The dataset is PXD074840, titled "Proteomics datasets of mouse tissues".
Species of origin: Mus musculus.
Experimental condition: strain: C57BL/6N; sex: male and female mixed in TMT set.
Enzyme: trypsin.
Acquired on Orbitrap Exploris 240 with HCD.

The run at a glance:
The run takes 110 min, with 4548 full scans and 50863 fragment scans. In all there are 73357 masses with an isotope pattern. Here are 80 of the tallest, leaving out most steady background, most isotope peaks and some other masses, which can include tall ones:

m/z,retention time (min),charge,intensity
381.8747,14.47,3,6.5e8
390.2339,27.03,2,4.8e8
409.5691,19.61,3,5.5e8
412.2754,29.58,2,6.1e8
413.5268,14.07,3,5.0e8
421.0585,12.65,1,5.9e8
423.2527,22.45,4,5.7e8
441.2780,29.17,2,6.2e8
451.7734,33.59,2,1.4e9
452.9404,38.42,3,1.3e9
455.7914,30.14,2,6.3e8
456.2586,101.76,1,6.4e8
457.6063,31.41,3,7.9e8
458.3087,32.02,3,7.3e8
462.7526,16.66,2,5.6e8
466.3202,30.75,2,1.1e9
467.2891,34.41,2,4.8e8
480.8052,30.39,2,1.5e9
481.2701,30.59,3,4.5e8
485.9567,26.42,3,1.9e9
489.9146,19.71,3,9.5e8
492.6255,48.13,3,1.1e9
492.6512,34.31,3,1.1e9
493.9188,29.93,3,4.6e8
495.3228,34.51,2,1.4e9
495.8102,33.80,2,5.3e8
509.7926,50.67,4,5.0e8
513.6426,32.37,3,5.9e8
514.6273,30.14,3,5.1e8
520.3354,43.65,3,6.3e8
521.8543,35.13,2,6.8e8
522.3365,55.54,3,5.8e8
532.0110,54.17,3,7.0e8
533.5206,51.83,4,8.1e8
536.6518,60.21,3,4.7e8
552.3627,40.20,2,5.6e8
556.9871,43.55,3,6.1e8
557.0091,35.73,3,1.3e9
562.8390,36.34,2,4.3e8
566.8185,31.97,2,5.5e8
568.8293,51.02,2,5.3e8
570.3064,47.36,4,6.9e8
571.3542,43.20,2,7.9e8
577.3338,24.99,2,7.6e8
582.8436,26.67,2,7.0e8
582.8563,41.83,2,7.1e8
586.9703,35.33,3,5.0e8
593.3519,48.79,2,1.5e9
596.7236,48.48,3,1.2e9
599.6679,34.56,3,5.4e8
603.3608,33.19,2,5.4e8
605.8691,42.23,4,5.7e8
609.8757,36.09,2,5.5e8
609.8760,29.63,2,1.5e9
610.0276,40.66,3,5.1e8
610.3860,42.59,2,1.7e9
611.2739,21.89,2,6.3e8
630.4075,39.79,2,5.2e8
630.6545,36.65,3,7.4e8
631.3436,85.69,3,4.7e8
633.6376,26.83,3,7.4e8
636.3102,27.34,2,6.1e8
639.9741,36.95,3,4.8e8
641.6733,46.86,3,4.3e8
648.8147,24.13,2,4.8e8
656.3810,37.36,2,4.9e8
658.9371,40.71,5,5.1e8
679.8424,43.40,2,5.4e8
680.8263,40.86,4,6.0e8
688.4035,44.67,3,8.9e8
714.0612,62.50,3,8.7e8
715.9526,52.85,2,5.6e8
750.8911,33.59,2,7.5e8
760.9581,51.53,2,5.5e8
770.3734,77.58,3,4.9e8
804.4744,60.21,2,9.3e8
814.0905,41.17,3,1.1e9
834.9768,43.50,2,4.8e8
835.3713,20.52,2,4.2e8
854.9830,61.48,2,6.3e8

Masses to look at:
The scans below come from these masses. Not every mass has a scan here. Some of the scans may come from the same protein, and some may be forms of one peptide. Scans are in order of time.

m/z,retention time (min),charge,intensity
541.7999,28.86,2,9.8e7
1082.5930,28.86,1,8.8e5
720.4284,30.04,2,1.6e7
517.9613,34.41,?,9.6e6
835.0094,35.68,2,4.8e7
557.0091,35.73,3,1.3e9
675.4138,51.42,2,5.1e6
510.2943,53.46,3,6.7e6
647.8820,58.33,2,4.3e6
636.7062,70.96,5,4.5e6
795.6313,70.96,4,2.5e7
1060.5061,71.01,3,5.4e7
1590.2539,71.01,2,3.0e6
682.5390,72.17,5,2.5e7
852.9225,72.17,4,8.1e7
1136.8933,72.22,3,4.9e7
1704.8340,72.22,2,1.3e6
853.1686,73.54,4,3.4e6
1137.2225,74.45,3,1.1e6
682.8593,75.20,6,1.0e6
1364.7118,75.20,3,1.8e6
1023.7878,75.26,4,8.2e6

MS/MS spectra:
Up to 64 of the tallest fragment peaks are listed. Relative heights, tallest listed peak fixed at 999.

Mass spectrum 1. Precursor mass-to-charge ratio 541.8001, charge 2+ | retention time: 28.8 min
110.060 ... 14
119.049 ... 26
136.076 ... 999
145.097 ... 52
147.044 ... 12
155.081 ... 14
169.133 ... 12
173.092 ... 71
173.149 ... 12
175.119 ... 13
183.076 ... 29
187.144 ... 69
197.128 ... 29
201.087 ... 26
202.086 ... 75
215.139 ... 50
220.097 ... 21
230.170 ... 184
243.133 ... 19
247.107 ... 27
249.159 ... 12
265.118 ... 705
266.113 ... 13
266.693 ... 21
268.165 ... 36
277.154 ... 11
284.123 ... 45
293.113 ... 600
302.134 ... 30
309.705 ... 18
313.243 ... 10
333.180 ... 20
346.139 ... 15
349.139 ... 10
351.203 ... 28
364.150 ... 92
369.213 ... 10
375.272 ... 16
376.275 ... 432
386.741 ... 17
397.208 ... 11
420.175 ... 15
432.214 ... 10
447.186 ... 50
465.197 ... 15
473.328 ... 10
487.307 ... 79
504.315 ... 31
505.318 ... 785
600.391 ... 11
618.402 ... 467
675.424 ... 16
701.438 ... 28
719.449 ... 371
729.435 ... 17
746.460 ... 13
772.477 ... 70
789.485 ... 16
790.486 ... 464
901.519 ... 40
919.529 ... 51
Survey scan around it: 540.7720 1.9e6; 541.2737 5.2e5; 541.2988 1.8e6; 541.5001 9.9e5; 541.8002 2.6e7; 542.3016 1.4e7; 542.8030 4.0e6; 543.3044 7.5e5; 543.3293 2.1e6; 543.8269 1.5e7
Peptide: YEATLEK[TMT6plex]
ID confidence: 0.99
Close rivals: nothing close
Protein: Albumin (Alb, P07724)
Fragment assignments:
- 376.275: y1
- 505.318: y2
- 618.402: y3
- 719.449: y4
- 790.486: y5
- 919.529: y6
- 293.113: b2
- 364.150: b3
- 465.197: b4
- 487.307: y2-H2O
- 600.391: y3-H2O
- 701.438: y4-H2O
- 772.477: y5-H2O
- 386.741: y5-H2O(2+)
- 901.519: y6-H2O
- 346.139: b3-H2O
- 447.186: b4-H2O
- 265.118: a2
- 145.097: internal AT-CO
- 155.081: internal AT-H2O
- 173.092: internal AT
- 183.076: internal EA-H2O
- 187.144: internal TL-CO
- 197.128: internal TL-H2O
- 201.087: internal EA
- 215.139: internal TL
- 243.133: internal LE
- 284.123: internal EAT-H2O
- 302.134: internal EAT
- 136.076: imm(Y)
- 230.170: intact tag

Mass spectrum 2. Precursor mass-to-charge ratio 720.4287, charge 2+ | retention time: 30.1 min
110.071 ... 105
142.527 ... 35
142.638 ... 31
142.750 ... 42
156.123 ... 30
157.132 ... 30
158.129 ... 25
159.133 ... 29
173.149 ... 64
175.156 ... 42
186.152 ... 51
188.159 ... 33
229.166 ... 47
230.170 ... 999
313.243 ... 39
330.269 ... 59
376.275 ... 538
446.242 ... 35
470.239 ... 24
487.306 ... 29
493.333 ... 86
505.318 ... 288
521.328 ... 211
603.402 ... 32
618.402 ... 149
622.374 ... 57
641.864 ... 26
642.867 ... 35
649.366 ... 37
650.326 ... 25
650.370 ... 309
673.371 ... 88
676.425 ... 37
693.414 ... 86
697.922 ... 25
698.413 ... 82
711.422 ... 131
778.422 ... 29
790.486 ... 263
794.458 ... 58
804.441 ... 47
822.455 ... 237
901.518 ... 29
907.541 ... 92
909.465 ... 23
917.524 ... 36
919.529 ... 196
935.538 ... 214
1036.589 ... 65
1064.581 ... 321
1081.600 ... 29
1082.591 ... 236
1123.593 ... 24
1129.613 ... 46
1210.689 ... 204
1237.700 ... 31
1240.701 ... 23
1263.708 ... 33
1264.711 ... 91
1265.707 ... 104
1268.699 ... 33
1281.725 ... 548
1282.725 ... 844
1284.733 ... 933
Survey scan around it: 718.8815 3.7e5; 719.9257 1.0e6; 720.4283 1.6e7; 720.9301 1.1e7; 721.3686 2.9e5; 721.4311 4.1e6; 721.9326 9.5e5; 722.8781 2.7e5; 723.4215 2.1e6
Relative to scan 1, the neutral mass is about 357.26 Da heavier. Shared peaks include that scan's y1, y2, y3, y5 and y6. Moved by the same mass: that scan's b2 to 650.370 (b3 here), b4 to 822.455 (b5 here).
Peptide: K[TMT6plex]YEATLEK[TMT6plex]
ID confidence: 0.65
Close rivals: [TMT6plex]-KYEATLEK[TMT6plex] [0.15]
The peaks do not settle the modification site.
Protein: Albumin (Alb, P07724)
Fragment assignments (first sequence):
- 376.275: y1
- 505.318: y2
- 618.402: y3
- 790.486: y5
- 919.529: y6
- 1082.591: y7
- 521.328: b2
- 650.370: b3
- 822.455: b5
- 935.538: b6
- 1064.581: b7
- 487.306: y2-H2O
- 901.518: y6-H2O
- 804.441: b5-H2O
- 917.524: b6-H2O
- 330.269: a1
- 493.333: a2
- 622.374: a3
- 794.458: a5
- 907.541: a6
- 1036.589: a7
- 711.422: prec-H2O(2+)
- 230.170: intact tag

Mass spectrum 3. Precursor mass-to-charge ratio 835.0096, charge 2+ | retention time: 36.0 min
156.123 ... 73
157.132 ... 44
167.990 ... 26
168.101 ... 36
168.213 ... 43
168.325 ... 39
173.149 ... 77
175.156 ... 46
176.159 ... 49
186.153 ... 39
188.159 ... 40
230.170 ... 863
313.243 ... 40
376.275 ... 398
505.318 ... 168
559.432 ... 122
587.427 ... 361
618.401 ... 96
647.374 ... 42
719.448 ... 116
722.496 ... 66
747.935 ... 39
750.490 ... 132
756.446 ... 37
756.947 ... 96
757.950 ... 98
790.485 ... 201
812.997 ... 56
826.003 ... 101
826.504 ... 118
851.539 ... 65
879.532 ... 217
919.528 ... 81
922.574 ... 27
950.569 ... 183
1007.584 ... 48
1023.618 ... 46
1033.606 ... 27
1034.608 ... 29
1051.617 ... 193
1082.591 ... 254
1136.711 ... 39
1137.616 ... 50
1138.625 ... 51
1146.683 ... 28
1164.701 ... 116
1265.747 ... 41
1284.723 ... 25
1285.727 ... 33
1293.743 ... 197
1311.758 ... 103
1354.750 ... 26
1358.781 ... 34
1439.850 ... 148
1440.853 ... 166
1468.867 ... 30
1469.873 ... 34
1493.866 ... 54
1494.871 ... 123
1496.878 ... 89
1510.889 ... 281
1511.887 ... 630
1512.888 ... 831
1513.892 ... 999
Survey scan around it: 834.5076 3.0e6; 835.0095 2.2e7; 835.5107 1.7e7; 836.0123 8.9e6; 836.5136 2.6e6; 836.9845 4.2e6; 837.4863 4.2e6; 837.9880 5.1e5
Compared with scan 1, this peptide measures about 586.42 Da heavier. The peaks in common include that scan's y1, y2, y3, y4, y5 and y6. Moved by the same mass: scan 1's b2 to 879.532 (b3 here), b3 to 950.569 (b4 here), b4 to 1051.617 (b5 here).
Peptide: [TMT6plex]-K[TMT6plex]YEATLEK[TMT6plex]
ID confidence: 0.99
Close rivals: nothing close
Protein: Albumin (Alb, P07724)
Fragment assignments:
- 376.275: y1
- 505.318: y2
- 618.401: y3
- 719.448: y4
- 790.485: y5
- 919.528: y6
- 1082.591: y7
- 587.427: b1
- 750.490: b2
- 879.532: b3
- 950.569: b4
- 1051.617: b5
- 1164.701: b6
- 1293.743: b7
- 647.374: b7(2+)
- 1033.606: b5-H2O
- 1146.683: b6-H2O
- 559.432: a1
- 722.496: a2
- 851.539: a3
- 922.574: a4
- 1023.618: a5
- 1136.711: a6
- 1265.747: a7
- 826.003: prec-H2O(2+)
- 230.170: intact tag
- 826.504: prec-H2O(2+) iso1
- 1034.608: b5-H2O iso1

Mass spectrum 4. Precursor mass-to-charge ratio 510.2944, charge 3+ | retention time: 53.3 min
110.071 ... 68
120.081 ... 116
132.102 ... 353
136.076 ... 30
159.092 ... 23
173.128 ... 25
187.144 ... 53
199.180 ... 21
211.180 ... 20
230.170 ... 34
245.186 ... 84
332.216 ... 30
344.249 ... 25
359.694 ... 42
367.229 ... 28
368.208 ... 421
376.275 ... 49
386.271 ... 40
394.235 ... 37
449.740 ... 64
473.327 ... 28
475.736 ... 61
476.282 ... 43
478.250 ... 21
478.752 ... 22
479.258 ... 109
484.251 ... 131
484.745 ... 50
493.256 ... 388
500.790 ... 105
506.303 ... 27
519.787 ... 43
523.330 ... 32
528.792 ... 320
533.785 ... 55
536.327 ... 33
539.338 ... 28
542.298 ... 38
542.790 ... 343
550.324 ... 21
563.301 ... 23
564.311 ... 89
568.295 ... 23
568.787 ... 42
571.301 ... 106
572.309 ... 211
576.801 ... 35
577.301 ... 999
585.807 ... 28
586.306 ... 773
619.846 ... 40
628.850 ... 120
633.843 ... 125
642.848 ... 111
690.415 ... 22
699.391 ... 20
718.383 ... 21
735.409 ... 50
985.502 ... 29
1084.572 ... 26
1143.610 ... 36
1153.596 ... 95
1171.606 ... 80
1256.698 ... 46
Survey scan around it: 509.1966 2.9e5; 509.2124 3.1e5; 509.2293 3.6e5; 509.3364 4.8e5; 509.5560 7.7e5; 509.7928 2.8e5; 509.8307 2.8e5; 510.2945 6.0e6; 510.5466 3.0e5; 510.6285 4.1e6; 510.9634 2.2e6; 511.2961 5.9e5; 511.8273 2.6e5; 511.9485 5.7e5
Peptide: [TMT6plex]-RHPDYSVSLLL
ID confidence: 0.99
Close rivals: nothing close
Protein: Albumin (Alb, P07724)
Fragment assignments:
- 132.102: y1
- 245.186: y2
- 1143.610: y10
- 572.309: y10(2+)
- 386.271: b1
- 523.330: b2
- 735.409: b4
- 368.208: b4(2+)
- 449.740: b5(2+)
- 985.502: b6
- 493.256: b6(2+)
- 1084.572: b7
- 542.790: b7(2+)
- 1171.606: b8
- 586.306: b8(2+)
- 642.848: b9(2+)
- 699.391: b10(2+)
- 563.301: y10-H2O(2+)
- 506.303: b2-NH3
- 718.383: b4-NH3
- 359.694: b4-NH3(2+)
- 484.251: b6-H2O(2+)
- 484.745: b6-NH3(2+)
- 533.785: b7-H2O(2+)
- 1153.596: b8-H2O
- 577.301: b8-H2O(2+)
- 633.843: b9-H2O(2+)
- 110.071: imm(H)
- 136.076: imm(Y)
- 230.170: intact tag

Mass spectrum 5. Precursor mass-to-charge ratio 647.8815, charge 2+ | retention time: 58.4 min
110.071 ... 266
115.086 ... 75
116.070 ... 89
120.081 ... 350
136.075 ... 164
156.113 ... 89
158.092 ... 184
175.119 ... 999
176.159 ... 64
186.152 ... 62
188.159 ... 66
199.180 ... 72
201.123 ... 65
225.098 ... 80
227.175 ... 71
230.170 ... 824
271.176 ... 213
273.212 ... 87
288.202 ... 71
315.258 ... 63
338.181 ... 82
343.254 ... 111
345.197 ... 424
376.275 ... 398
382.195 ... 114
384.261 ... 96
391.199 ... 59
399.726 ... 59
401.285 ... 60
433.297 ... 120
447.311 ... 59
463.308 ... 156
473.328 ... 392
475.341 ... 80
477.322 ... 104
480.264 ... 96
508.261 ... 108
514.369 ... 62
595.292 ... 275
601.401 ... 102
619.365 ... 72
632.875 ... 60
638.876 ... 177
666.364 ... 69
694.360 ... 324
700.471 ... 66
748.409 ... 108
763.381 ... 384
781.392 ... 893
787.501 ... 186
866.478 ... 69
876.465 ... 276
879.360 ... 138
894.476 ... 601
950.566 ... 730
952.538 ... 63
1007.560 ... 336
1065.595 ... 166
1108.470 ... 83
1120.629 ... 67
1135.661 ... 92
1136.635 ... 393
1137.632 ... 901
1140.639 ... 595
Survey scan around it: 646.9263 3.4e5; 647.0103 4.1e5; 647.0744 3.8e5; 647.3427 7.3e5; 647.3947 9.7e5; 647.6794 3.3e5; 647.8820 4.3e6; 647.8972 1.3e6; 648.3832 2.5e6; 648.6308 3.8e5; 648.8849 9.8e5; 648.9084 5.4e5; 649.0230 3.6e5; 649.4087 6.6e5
Peptide: [TMT6plex]-DYSVSLLLR
ID confidence: 0.99
Close rivals: nothing close
Protein: Albumin (Alb, P07724)
Fragment assignments:
- 175.119: y1
- 288.202: y2
- 401.285: y3
- 514.369: y4
- 601.401: y5
- 700.471: y6
- 787.501: y7
- 950.566: y8
- 345.197: b1
- 508.261: b2
- 595.292: b3
- 694.360: b4
- 781.392: b5
- 894.476: b6
- 1007.560: b7
- 158.092: y1-NH3
- 271.176: y2-NH3
- 384.261: y3-NH3
- 763.381: b5-H2O
- 876.465: b6-H2O
- 480.264: a2
- 666.364: a4
- 866.478: a6
- 638.876: prec-H2O(2+)
- 199.180: internal LL-CO
- 201.123: internal SL
- 227.175: internal LL
- 136.075: imm(Y)
- 230.170: intact tag

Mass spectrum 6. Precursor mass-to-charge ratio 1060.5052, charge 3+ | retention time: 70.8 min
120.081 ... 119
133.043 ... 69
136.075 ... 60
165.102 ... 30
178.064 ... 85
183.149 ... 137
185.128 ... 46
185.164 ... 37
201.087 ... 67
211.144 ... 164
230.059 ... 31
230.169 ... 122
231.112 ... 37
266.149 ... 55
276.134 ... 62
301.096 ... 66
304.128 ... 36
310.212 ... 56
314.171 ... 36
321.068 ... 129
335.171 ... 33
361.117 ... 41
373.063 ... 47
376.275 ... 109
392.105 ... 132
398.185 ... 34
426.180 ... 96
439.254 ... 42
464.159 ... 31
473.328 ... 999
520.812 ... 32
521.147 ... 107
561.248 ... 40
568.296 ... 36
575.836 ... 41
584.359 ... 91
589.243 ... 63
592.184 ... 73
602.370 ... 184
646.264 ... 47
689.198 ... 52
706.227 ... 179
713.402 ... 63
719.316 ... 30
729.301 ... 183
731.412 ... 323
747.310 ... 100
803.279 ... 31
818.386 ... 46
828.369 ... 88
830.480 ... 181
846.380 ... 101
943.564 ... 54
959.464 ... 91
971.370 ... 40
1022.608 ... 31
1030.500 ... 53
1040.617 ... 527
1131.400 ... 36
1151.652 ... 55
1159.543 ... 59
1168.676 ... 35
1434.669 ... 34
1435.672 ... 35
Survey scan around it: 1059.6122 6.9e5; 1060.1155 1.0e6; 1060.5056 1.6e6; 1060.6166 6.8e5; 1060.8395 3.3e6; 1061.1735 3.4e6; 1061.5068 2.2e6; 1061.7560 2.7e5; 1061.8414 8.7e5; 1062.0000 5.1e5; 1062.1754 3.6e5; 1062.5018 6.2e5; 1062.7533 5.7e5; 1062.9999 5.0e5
Peptide: C[Carbamidomethyl]C[Carbamidomethyl]AEANPPAC[Carbamidomethyl]YGTVLAEFQPLVEEPK[TMT6plex]
ID confidence: 0.99
Close rivals: nothing close
Protein: Albumin (Alb, P07724)
Fragment assignments:
- 376.275: y1
- 473.328: y2
- 602.370: y3
- 731.412: y4
- 830.480: y5
- 943.564: y6
- 1040.617: y7
- 520.812: y7(2+)
- 1168.676: y8
- 321.068: b2
- 392.105: b3
- 521.147: b4
- 592.184: b5
- 706.227: b6
- 803.279: b7
- 971.370: b9
- 1131.400: b10
- 584.359: y3-H2O
- 713.402: y4-H2O
- 1022.608: y7-H2O
- 1151.652: y8-NH3
- 575.836: y8-H2O(2+)
- 689.198: b6-NH3
- 133.043: a1
- 183.149: internal PL-CO
- 185.128: internal LA
- 201.087: internal AE
- 211.144: internal PL
- 266.149: internal PPA
- 276.134: internal FQ
- 310.212: internal PLV
- 314.171: internal LAE
- 361.117: internal C[Carbamidomethyl]AE
- 426.180: internal PPAC[Carbamidomethyl]
- 439.254: internal PLVE
- 568.296: internal PLVEE
- 589.243: internal PPAC[Carbamidomethyl]Y
- 646.264: internal PPAC[Carbamidomethyl]YG
- 120.081: imm(F)
- 136.075: imm(Y)
- 230.169: intact tag

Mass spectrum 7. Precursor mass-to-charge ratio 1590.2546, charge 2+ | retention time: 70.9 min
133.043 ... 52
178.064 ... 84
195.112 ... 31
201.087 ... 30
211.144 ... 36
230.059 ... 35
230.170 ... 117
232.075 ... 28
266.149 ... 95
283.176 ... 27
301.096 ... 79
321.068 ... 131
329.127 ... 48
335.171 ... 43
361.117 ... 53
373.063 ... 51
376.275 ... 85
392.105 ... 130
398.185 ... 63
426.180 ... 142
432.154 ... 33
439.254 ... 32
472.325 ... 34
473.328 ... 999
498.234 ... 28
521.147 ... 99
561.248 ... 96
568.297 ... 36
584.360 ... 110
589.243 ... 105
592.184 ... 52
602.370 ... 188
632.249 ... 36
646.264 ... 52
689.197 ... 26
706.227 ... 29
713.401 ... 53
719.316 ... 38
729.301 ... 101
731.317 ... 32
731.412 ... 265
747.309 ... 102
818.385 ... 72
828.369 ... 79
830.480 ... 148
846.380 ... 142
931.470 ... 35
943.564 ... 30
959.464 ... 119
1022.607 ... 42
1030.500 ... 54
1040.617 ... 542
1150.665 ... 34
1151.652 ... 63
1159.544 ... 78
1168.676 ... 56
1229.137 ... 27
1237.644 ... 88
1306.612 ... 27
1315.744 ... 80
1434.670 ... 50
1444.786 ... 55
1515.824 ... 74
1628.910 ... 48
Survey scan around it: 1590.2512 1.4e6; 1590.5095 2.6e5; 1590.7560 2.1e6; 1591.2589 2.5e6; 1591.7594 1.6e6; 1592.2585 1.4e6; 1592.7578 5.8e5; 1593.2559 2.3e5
Same neutral mass as scan 6, in a different charge state and at about the same time. Shared peaks include that scan's y1, y2, y3, y4, y5, y6, y7 and y8.
Peptide: C[Carbamidomethyl]C[Carbamidomethyl]AEANPPAC[Carbamidomethyl]YGTVLAEFQPLVEEPK[TMT6plex]
ID confidence: 0.99
Close rivals: nothing close
Protein: Albumin (Alb, P07724)
Fragment assignments:
- 376.275: y1
- 473.328: y2
- 602.370: y3
- 731.412: y4
- 830.480: y5
- 943.564: y6
- 1040.617: y7
- 1168.676: y8
- 1315.744: y9
- 1444.786: y10
- 1515.824: y11
- 1628.910: y12
- 1237.644: y20(2+)
- 321.068: b2
- 392.105: b3
- 521.147: b4
- 592.184: b5
- 706.227: b6
- 584.360: y3-H2O
- 713.401: y4-H2O
- 1022.607: y7-H2O
- 1150.665: y8-H2O
- 1151.652: y8-NH3
- 1229.137: y20-NH3(2+)
- 689.197: b6-NH3
- 133.043: a1
- 195.112: internal PP
- 201.087: internal AE
- 211.144: internal PL
- 232.075: internal C[Carbamidomethyl]A
- 266.149: internal PPA
- 329.127: internal PAC[Carbamidomethyl]
- 361.117: internal C[Carbamidomethyl]AE
- 426.180: internal PPAC[Carbamidomethyl]
- 432.154: internal C[Carbamidomethyl]AEA
- 439.254: internal PLVE
- 568.297: internal PLVEE
- 589.243: internal PPAC[Carbamidomethyl]Y
- 646.264: internal PPAC[Carbamidomethyl]YG
- 230.170: intact tag

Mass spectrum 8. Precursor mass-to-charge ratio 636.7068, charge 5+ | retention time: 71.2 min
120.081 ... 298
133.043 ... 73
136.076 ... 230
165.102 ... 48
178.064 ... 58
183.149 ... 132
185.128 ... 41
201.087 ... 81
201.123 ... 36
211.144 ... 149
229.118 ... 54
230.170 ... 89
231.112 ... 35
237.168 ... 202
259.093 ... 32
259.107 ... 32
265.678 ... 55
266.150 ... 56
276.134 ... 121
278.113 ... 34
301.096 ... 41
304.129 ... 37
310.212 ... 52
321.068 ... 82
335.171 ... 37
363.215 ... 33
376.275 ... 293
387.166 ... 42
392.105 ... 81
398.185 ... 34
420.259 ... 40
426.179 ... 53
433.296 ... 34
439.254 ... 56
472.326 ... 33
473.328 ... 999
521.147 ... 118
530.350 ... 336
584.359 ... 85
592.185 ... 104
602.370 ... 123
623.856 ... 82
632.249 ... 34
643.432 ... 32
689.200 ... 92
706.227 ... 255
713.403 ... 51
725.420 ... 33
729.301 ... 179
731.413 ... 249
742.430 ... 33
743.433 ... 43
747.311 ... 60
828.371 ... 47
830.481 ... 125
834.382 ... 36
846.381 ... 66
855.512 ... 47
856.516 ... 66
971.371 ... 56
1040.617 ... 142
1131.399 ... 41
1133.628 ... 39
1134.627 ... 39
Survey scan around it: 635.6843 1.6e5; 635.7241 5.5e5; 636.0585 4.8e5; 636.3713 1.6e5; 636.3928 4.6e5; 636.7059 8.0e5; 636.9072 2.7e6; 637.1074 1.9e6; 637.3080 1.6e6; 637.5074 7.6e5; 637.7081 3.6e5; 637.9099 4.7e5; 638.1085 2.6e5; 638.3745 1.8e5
Same neutral mass as scan 7, in a different charge state and at about the same time. Shared peaks include that scan's b5, b6, y1, y2, y3, y4, y5 and y7.
Peptide: C[Carbamidomethyl]C[Carbamidomethyl]AEANPPAC[Carbamidomethyl]YGTVLAEFQPLVEEPK[TMT6plex]
ID confidence: 0.99
Close rivals: nothing close
Protein: Albumin (Alb, P07724)
Fragment assignments:
- 376.275: y1
- 473.328: y2
- 237.168: y2(2+)
- 602.370: y3
- 731.413: y4
- 830.481: y5
- 1040.617: y7
- 321.068: b2
- 392.105: b3
- 521.147: b4
- 592.185: b5
- 706.227: b6
- 971.371: b9
- 1131.399: b10
- 584.359: y3-H2O
- 713.403: y4-H2O
- 689.200: b6-NH3
- 133.043: a1
- 183.149: internal PL-CO
- 185.128: internal LA
- 201.087: internal AE
- 201.123: internal TV
- 211.144: internal PL
- 229.118: internal VE
- 259.093: internal EE
- 266.150: internal PPA
- 276.134: internal FQ
- 310.212: internal PLV
- 426.179: internal PPAC[Carbamidomethyl]
- 439.254: internal PLVE
- 120.081: imm(F)
- 136.076: imm(Y)
- 230.170: intact tag

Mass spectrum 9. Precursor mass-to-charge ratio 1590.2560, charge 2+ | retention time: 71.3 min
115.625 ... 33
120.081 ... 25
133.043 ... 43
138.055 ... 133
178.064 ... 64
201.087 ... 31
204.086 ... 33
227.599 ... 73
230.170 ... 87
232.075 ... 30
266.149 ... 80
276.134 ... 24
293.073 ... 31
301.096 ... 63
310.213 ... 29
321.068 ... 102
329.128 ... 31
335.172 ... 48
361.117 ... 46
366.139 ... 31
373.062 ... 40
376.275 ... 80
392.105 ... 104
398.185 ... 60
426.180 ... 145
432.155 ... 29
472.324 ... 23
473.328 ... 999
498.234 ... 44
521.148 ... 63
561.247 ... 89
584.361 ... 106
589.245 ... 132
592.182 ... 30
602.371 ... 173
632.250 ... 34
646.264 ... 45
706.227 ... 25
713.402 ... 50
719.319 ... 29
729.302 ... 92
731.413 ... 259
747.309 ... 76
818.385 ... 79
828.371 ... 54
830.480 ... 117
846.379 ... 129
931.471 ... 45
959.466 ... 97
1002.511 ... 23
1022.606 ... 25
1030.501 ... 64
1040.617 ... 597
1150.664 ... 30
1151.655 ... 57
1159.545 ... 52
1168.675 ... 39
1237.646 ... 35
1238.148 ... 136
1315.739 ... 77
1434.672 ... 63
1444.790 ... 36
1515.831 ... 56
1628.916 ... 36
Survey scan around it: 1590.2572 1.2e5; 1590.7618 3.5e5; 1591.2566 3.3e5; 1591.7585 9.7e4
The same neutral mass as scan 8, at another charge and at about the same time. Shared peaks include that scan's b5, b6, y1, y2, y3, y4, y5 and y7.
Peptide: C[Carbamidomethyl]C[Carbamidomethyl]AEANPPAC[Carbamidomethyl]YGTVLAEFQPLVEEPK[TMT6plex]
ID confidence: 0.99
Close rivals: nothing close
Protein: Albumin (Alb, P07724)
Fragment assignments:
- 376.275: y1
- 473.328: y2
- 602.371: y3
- 731.413: y4
- 830.480: y5
- 1040.617: y7
- 1168.675: y8
- 1315.739: y9
- 1444.790: y10
- 1515.831: y11
- 1628.916: y12
- 1237.646: y20(2+)
- 321.068: b2
- 392.105: b3
- 521.148: b4
- 592.182: b5
- 706.227: b6
- 584.361: y3-H2O
- 713.402: y4-H2O
- 1022.606: y7-H2O
- 1150.664: y8-H2O
- 1151.655: y8-NH3
- 133.043: a1
- 293.073: a2
- 201.087: internal AE
- 232.075: internal C[Carbamidomethyl]A
- 266.149: internal PPA
- 276.134: internal FQ
- 310.213: internal PLV
- 329.128: internal PAC[Carbamidomethyl]
- 361.117: internal C[Carbamidomethyl]AE
- 426.180: internal PPAC[Carbamidomethyl]
- 432.155: internal C[Carbamidomethyl]AEA
- 589.245: internal PPAC[Carbamidomethyl]Y
- 646.264: internal PPAC[Carbamidomethyl]YG
- 120.081: imm(F)
- 230.170: intact tag

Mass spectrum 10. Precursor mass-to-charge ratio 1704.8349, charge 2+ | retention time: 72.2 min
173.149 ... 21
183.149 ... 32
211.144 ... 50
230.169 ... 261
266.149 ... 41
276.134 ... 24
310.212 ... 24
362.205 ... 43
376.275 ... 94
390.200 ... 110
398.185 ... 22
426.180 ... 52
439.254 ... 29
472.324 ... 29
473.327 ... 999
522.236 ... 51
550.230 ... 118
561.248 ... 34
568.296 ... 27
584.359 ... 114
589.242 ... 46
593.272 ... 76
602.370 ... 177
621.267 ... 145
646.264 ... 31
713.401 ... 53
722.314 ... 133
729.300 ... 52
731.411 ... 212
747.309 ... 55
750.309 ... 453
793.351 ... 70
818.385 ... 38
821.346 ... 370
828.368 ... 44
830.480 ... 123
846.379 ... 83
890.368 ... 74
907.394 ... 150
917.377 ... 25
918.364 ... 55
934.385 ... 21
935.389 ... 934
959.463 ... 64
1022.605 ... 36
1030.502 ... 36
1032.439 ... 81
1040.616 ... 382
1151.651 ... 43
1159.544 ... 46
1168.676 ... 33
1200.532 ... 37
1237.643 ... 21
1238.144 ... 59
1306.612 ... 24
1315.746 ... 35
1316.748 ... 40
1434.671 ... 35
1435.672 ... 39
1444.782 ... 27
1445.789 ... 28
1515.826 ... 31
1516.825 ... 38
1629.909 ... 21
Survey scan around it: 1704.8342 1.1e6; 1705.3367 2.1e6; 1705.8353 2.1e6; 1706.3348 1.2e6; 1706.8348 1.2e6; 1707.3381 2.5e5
Compared with scan 8, this peptide measures about 229.16 Da heavier. Shared peaks include that scan's y1, y2, y3, y4, y5 and y7. Shifted by that mass: scan 8's b2 to 550.230, b3 to 621.267, b4 to 750.309, b5 to 821.346, b6 to 935.389.
Peptide: [TMT6plex]-C[Carbamidomethyl]C[Carbamidomethyl]AEANPPAC[Carbamidomethyl]YGTVLAEFQPLVEEPK[TMT6plex]
ID confidence: 0.99
Close rivals: nothing close
Protein: Albumin (Alb, P07724)
Fragment assignments:
- 376.275: y1
- 473.327: y2
- 602.370: y3
- 731.411: y4
- 830.480: y5
- 1040.616: y7
- 1168.676: y8
- 1315.746: y9
- 1444.782: y10
- 1515.826: y11
- 1237.643: y20(2+)
- 390.200: b1
- 550.230: b2
- 621.267: b3
- 750.309: b4
- 821.346: b5
- 935.389: b6
- 1032.439: b7
- 1200.532: b9
- 584.359: y3-H2O
- 713.401: y4-H2O
- 1022.605: y7-H2O
- 1151.651: y8-NH3
- 917.377: b6-H2O
- 918.364: b6-NH3
- 362.205: a1
- 522.236: a2
- 593.272: a3
- 722.314: a4
- 793.351: a5
- 907.394: a6
- 183.149: internal PL-CO
- 211.144: internal PL
- 266.149: internal PPA
- 276.134: internal FQ
- 310.212: internal PLV
- 426.180: internal PPAC[Carbamidomethyl]
- 439.254: internal PLVE
- 568.296: internal PLVEE
- 589.242: internal PPAC[Carbamidomethyl]Y
- 646.264: internal PPAC[Carbamidomethyl]YG
- 230.169: intact tag
- 1238.144: y20(2+) iso1
- 1316.748: y9 iso1
- 1445.789: y10 iso1
- 1516.825: y11 iso1

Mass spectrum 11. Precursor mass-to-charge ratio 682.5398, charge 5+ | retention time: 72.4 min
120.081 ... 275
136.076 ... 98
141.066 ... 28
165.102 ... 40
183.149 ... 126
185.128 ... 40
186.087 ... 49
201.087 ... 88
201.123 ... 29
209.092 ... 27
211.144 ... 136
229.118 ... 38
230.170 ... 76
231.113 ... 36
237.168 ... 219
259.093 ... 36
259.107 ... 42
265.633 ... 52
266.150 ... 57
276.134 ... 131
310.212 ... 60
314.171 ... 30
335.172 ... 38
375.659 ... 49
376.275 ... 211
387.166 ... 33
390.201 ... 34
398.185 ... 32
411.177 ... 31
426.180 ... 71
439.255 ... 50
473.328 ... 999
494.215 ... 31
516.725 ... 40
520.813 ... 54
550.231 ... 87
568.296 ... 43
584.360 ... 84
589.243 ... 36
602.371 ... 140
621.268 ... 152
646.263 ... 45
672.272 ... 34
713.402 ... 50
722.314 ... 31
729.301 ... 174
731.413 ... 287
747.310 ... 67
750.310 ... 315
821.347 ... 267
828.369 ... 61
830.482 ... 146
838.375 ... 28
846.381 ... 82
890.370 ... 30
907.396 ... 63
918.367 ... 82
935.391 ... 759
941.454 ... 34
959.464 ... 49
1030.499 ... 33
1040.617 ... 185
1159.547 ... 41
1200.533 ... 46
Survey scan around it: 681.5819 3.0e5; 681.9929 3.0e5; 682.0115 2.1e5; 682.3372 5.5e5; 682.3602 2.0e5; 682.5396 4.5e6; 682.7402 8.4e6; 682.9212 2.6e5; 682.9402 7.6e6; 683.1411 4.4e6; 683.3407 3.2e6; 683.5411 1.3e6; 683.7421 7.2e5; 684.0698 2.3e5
Same neutral mass as scan 10, at another charge and at about the same time. The peaks in common include that scan's b6, b9, y1, y2, y3, y4, y5 and y7.
Peptide: [TMT6plex]-C[Carbamidomethyl]C[Carbamidomethyl]AEANPPAC[Carbamidomethyl]YGTVLAEFQPLVEEPK[TMT6plex]
ID confidence: 0.99
Close rivals: nothing close
Protein: Albumin (Alb, P07724)
Fragment assignments:
- 376.275: y1
- 473.328: y2
- 237.168: y2(2+)
- 602.371: y3
- 731.413: y4
- 830.482: y5
- 1040.617: y7
- 520.813: y7(2+)
- 390.201: b1
- 550.231: b2
- 621.268: b3
- 750.310: b4
- 821.347: b5
- 935.391: b6
- 1200.533: b9
- 584.360: y3-H2O
- 713.402: y4-H2O
- 918.367: b6-NH3
- 722.314: a4
- 907.396: a6
- 183.149: internal PL-CO
- 185.128: internal LA
- 186.087: internal AN
- 201.087: internal AE
- 201.123: internal TV
- 211.144: internal PL
- 229.118: internal VE
- 259.093: internal EE
- 266.150: internal PPA
- 276.134: internal FQ
- 310.212: internal PLV
- 314.171: internal LAE
- 426.180: internal PPAC[Carbamidomethyl]
- 439.255: internal PLVE
- 568.296: internal PLVEE
- 589.243: internal PPAC[Carbamidomethyl]Y
- 646.263: internal PPAC[Carbamidomethyl]YG
- 120.081: imm(F)
- 136.076: imm(Y)
- 230.170: intact tag

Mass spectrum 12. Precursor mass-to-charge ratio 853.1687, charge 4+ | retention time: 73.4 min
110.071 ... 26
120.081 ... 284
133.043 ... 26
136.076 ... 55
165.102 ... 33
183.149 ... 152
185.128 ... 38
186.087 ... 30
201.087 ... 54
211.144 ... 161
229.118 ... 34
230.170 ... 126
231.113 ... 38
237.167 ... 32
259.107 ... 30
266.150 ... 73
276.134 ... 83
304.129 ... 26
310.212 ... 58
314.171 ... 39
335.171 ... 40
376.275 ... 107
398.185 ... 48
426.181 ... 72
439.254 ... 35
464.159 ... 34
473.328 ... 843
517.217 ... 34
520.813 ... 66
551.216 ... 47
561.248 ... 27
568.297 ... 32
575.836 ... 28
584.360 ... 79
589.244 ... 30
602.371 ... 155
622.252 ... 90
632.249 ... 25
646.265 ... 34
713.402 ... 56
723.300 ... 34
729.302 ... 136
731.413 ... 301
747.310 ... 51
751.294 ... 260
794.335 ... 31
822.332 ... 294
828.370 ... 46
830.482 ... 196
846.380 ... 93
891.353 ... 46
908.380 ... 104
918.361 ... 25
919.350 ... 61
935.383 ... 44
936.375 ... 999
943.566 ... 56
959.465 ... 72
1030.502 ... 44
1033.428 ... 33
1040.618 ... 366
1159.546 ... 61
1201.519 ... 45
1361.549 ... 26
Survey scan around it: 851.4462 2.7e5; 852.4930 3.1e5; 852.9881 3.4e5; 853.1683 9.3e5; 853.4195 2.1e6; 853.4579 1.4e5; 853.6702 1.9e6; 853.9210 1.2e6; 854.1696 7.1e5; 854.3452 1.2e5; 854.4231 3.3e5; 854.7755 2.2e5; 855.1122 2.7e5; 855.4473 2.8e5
Peptide: unknown

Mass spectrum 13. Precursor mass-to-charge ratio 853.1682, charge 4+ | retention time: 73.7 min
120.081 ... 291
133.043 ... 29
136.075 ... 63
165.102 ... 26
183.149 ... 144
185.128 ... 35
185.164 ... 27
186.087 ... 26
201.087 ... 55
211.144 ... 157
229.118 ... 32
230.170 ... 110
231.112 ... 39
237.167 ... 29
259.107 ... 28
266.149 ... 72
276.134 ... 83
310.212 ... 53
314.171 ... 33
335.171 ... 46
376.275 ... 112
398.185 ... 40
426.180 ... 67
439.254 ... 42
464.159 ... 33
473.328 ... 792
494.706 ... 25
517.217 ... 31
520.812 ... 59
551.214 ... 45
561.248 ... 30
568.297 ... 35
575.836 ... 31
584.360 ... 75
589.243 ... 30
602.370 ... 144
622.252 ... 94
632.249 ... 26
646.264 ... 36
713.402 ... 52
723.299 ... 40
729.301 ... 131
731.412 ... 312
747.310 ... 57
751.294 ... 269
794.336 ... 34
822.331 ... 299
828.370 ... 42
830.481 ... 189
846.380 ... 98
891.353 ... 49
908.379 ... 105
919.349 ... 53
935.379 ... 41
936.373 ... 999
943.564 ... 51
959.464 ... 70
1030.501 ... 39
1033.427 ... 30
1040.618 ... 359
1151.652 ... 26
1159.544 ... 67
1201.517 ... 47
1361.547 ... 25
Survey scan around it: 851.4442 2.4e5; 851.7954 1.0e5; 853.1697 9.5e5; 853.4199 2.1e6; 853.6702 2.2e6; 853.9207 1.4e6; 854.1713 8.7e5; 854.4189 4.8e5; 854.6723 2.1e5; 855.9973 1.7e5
Peptide: no peptide assigned

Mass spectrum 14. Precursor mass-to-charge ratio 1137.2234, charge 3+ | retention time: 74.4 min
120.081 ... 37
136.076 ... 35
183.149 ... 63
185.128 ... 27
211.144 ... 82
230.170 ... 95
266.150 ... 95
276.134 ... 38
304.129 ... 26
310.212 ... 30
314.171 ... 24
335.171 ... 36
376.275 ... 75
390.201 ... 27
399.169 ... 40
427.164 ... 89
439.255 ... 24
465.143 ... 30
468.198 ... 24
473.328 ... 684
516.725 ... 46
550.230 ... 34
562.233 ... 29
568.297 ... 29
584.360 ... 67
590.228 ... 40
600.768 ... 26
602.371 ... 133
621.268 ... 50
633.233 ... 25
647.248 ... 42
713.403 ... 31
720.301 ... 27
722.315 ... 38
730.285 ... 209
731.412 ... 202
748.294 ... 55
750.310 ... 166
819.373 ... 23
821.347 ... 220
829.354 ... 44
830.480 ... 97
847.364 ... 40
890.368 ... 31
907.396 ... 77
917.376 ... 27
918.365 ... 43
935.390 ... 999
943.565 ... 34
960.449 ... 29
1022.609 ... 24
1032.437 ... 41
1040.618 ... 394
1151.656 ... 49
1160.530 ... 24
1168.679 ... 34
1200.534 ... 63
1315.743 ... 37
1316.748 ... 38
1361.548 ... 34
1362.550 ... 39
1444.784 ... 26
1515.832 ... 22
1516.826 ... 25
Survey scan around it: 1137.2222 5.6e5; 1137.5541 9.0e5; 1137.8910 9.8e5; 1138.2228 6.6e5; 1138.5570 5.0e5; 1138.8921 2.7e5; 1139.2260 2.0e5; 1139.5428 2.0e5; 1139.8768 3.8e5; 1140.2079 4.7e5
Peptide: [TMT6plex]-C[Carbamidomethyl]C[Carbamidomethyl]AEANPPAC[Carbamidomethyl]YGTVLAEFQPLVEEPK[TMT6plex] at M+1
ID confidence: 0.75
Close rivals: nothing close
Protein: Albumin (Alb, P07724), if the peptide is right
Fragment assignments:
- 376.275: y1
- 473.328: y2
- 602.371: y3
- 731.412: y4
- 830.480: y5
- 943.565: y6
- 1040.618: y7
- 1168.679: y8
- 1315.743: y9
- 1444.784: y10
- 1515.832: y11
- 390.201: b1
- 550.230: b2
- 621.268: b3
- 750.310: b4
- 821.347: b5
- 935.390: b6
- 1032.437: b7
- 1200.534: b9
- 584.360: y3-H2O
- 713.403: y4-H2O
- 1022.609: y7-H2O
- 1151.656: y8-NH3
- 917.376: b6-H2O
- 918.365: b6-NH3
- 722.315: a4
- 907.396: a6
- 183.149: internal PL-CO
- 185.128: internal LA
- 211.144: internal PL
- 266.150: internal PPA
- 276.134: internal FQ
- 310.212: internal PLV
- 314.171: internal LAE
- 439.255: internal PLVE
- 568.297: internal PLVEE
- 120.081: imm(F)
- 136.076: imm(Y)
- 230.170: intact tag
- 1316.748: y9 iso1
- 1516.826: y11 iso1

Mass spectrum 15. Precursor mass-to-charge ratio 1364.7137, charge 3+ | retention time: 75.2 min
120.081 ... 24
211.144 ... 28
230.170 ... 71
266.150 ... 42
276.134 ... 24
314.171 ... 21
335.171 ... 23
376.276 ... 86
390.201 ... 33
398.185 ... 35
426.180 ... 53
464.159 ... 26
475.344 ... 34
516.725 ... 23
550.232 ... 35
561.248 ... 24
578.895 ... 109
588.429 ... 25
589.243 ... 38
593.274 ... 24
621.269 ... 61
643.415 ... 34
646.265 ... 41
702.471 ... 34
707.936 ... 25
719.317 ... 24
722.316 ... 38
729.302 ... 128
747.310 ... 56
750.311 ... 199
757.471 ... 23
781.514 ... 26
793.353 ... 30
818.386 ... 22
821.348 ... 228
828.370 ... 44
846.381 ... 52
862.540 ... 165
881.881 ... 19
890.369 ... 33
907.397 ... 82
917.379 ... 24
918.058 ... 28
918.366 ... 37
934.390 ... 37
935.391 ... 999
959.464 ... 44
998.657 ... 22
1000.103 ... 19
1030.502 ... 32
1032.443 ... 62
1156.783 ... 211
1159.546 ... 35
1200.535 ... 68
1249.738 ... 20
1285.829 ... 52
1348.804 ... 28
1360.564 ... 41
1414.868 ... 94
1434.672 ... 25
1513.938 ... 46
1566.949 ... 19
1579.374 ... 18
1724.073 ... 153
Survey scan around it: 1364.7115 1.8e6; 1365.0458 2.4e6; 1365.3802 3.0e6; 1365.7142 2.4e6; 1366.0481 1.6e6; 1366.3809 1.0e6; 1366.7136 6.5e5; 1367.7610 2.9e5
Compared with scan 11, the neutral mass is about 683.46 Da heavier. The peaks in common include scan 11's b1, b2, b3, b4, b5, b6, b9 and y1. Moved by the same mass, divided by the ion's charge: scan 11's y2 to 1156.783 (y6 here), y2(2+) to 578.895 (y6(2+) here), y3 to 1285.829 (y7 here), y4 to 1414.868 (y8 here), y5 to 1513.938 (y9 here).
Peptide: [TMT6plex]-C[Carbamidomethyl]C[Carbamidomethyl]AEANPPAC[Carbamidomethyl]YGTVLAEFQPLVEEPK[TMT6plex]NLVK[TMT6plex]
ID confidence: 0.99
Close rivals: nothing close
Protein: Albumin (Alb, P07724)
Fragment assignments:
- 376.276: y1
- 475.344: y2
- 588.429: y3
- 702.471: y4
- 1156.783: y6
- 578.895: y6(2+)
- 1285.829: y7
- 643.415: y7(2+)
- 1414.868: y8
- 707.936: y8(2+)
- 1513.938: y9
- 757.471: y9(2+)
- 1724.073: y11
- 862.540: y11(2+)
- 1000.103: y13(2+)
- 1579.374: y24(2+)
- 390.201: b1
- 550.232: b2
- 621.269: b3
- 750.311: b4
- 821.348: b5
- 935.391: b6
- 1032.443: b7
- 1200.535: b9
- 1360.564: b10
- 918.058: y12-NH3(2+)
- 917.379: b6-H2O
- 918.366: b6-NH3
- 593.274: a3
- 722.316: a4
- 793.353: a5
- 907.397: a6
- 211.144: internal PL
- 266.150: internal PPA
- 276.134: internal FQ
- 314.171: internal LAE
- 426.180: internal PPAC[Carbamidomethyl]
- 589.243: internal PPAC[Carbamidomethyl]Y
- 646.265: internal PPAC[Carbamidomethyl]YG
- 781.514: internal PK[TMT6plex]NLV
- 120.081: imm(F)
- 230.170: intact tag

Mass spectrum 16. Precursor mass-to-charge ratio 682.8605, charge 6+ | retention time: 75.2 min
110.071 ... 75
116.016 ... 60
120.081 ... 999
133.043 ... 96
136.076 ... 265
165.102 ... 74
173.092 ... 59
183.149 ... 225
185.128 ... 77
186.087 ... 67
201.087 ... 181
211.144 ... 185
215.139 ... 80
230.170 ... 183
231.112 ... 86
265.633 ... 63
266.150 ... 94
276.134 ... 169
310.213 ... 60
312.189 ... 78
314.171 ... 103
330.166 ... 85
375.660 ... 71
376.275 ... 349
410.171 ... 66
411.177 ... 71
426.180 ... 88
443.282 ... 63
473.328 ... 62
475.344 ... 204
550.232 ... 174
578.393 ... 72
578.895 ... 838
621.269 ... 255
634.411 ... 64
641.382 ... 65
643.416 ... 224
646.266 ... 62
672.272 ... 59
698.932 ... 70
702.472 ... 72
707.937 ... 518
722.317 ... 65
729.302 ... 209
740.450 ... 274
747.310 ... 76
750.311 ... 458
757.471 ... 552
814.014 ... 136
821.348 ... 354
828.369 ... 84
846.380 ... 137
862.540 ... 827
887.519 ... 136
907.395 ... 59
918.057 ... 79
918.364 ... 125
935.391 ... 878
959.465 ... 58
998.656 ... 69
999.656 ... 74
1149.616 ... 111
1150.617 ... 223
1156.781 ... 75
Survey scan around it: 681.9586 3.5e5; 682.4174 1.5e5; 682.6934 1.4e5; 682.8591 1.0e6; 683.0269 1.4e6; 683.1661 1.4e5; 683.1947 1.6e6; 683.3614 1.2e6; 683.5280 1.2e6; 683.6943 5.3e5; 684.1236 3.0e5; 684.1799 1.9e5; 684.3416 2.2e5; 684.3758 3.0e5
The same neutral mass as scan 15, at another charge and at about the same time. The peaks in common include scan 15's y2, y4, y6, y6(2+), y7(2+), y8(2+), y9(2+) and y11(2+).
Peptide: [TMT6plex]-C[Carbamidomethyl]C[Carbamidomethyl]AEANPPAC[Carbamidomethyl]YGTVLAEFQPLVEEPK[TMT6plex]NLVK[TMT6plex]
ID confidence: 0.90
Close rivals: nothing close
Protein: Albumin (Alb, P07724)
Fragment assignments:
- 376.275: y1
- 475.344: y2
- 702.472: y4
- 1156.781: y6
- 578.895: y6(2+)
- 643.416: y7(2+)
- 707.937: y8(2+)
- 757.471: y9(2+)
- 814.014: y10(2+)
- 862.540: y11(2+)
- 550.232: b2
- 621.269: b3
- 750.311: b4
- 821.348: b5
- 935.391: b6
- 634.411: y7-H2O(2+)
- 698.932: y8-H2O(2+)
- 918.057: y12-NH3(2+)
- 918.364: b6-NH3
- 722.317: a4
- 907.395: a6
- 173.092: internal AE-CO
- 183.149: internal PL-CO
- 185.128: internal LA
- 186.087: internal AN
- 201.087: internal AE
- 211.144: internal PL
- 266.150: internal PPA
- 276.134: internal FQ
- 310.213: internal PLV
- 314.171: internal LAE
- 426.180: internal PPAC[Carbamidomethyl]
- 646.266: internal PPAC[Carbamidomethyl]YG
- 120.081: imm(F)
- 133.043: imm(C(cam))
- 136.076: imm(Y)
- 230.170: intact tag

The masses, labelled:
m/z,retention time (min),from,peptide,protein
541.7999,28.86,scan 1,YEATLEK[TMT6plex],Alb
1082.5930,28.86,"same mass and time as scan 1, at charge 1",YEATLEK[TMT6plex],Alb
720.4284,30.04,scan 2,K[TMT6plex]YEATLEK[TMT6plex] (site uncertain),Alb
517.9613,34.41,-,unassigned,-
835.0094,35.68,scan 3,[TMT6plex]-K[TMT6plex]YEATLEK[TMT6plex],Alb
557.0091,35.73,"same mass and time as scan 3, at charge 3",[TMT6plex]-K[TMT6plex]YEATLEK[TMT6plex],Alb
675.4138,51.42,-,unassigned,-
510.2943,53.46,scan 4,[TMT6plex]-RHPDYSVSLLL,Alb
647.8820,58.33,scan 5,[TMT6plex]-DYSVSLLLR,Alb
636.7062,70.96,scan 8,C[Carbamidomethyl]C[Carbamidomethyl]AEANPPAC[Carbamidomethyl]YGTVLAEFQPLVEEPK[TMT6plex],Alb
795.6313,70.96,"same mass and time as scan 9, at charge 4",C[Carbamidomethyl]C[Carbamidomethyl]AEANPPAC[Carbamidomethyl]YGTVLAEFQPLVEEPK[TMT6plex],Alb
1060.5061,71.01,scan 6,C[Carbamidomethyl]C[Carbamidomethyl]AEANPPAC[Carbamidomethyl]YGTVLAEFQPLVEEPK[TMT6plex],Alb
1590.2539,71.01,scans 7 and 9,C[Carbamidomethyl]C[Carbamidomethyl]AEANPPAC[Carbamidomethyl]YGTVLAEFQPLVEEPK[TMT6plex],Alb
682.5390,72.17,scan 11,[TMT6plex]-C[Carbamidomethyl]C[Carbamidomethyl]AEANPPAC[Carbamidomethyl]YGTVLAEFQPLVEEPK[TMT6plex],Alb
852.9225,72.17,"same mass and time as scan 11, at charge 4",[TMT6plex]-C[Carbamidomethyl]C[Carbamidomethyl]AEANPPAC[Carbamidomethyl]YGTVLAEFQPLVEEPK[TMT6plex],Alb
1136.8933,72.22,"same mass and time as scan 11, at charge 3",[TMT6plex]-C[Carbamidomethyl]C[Carbamidomethyl]AEANPPAC[Carbamidomethyl]YGTVLAEFQPLVEEPK[TMT6plex],Alb
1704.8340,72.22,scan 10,[TMT6plex]-C[Carbamidomethyl]C[Carbamidomethyl]AEANPPAC[Carbamidomethyl]YGTVLAEFQPLVEEPK[TMT6plex],Alb
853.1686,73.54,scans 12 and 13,unassigned,-
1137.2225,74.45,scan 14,[TMT6plex]-C[Carbamidomethyl]C[Carbamidomethyl]AEANPPAC[Carbamidomethyl]YGTVLAEFQPLVEEPK[TMT6plex] at M+1 (uncertain),"Alb, if the peptide is right"
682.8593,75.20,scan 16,[TMT6plex]-C[Carbamidomethyl]C[Carbamidomethyl]AEANPPAC[Carbamidomethyl]YGTVLAEFQPLVEEPK[TMT6plex]NLVK[TMT6plex],Alb
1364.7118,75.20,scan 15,[TMT6plex]-C[Carbamidomethyl]C[Carbamidomethyl]AEANPPAC[Carbamidomethyl]YGTVLAEFQPLVEEPK[TMT6plex]NLVK[TMT6plex],Alb
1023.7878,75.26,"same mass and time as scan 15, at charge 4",[TMT6plex]-C[Carbamidomethyl]C[Carbamidomethyl]AEANPPAC[Carbamidomethyl]YGTVLAEFQPLVEEPK[TMT6plex]NLVK[TMT6plex],Alb

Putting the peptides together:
- Scans 1, 2, 3, 4, 5, 6, 7, 8, 9, 10, 11, 15 and 16: 6 peptides of Albumin (Alb, P07724). These scans cover residues 361-372 and 376-413 of its 608 residues. Scan 14 may belong here too.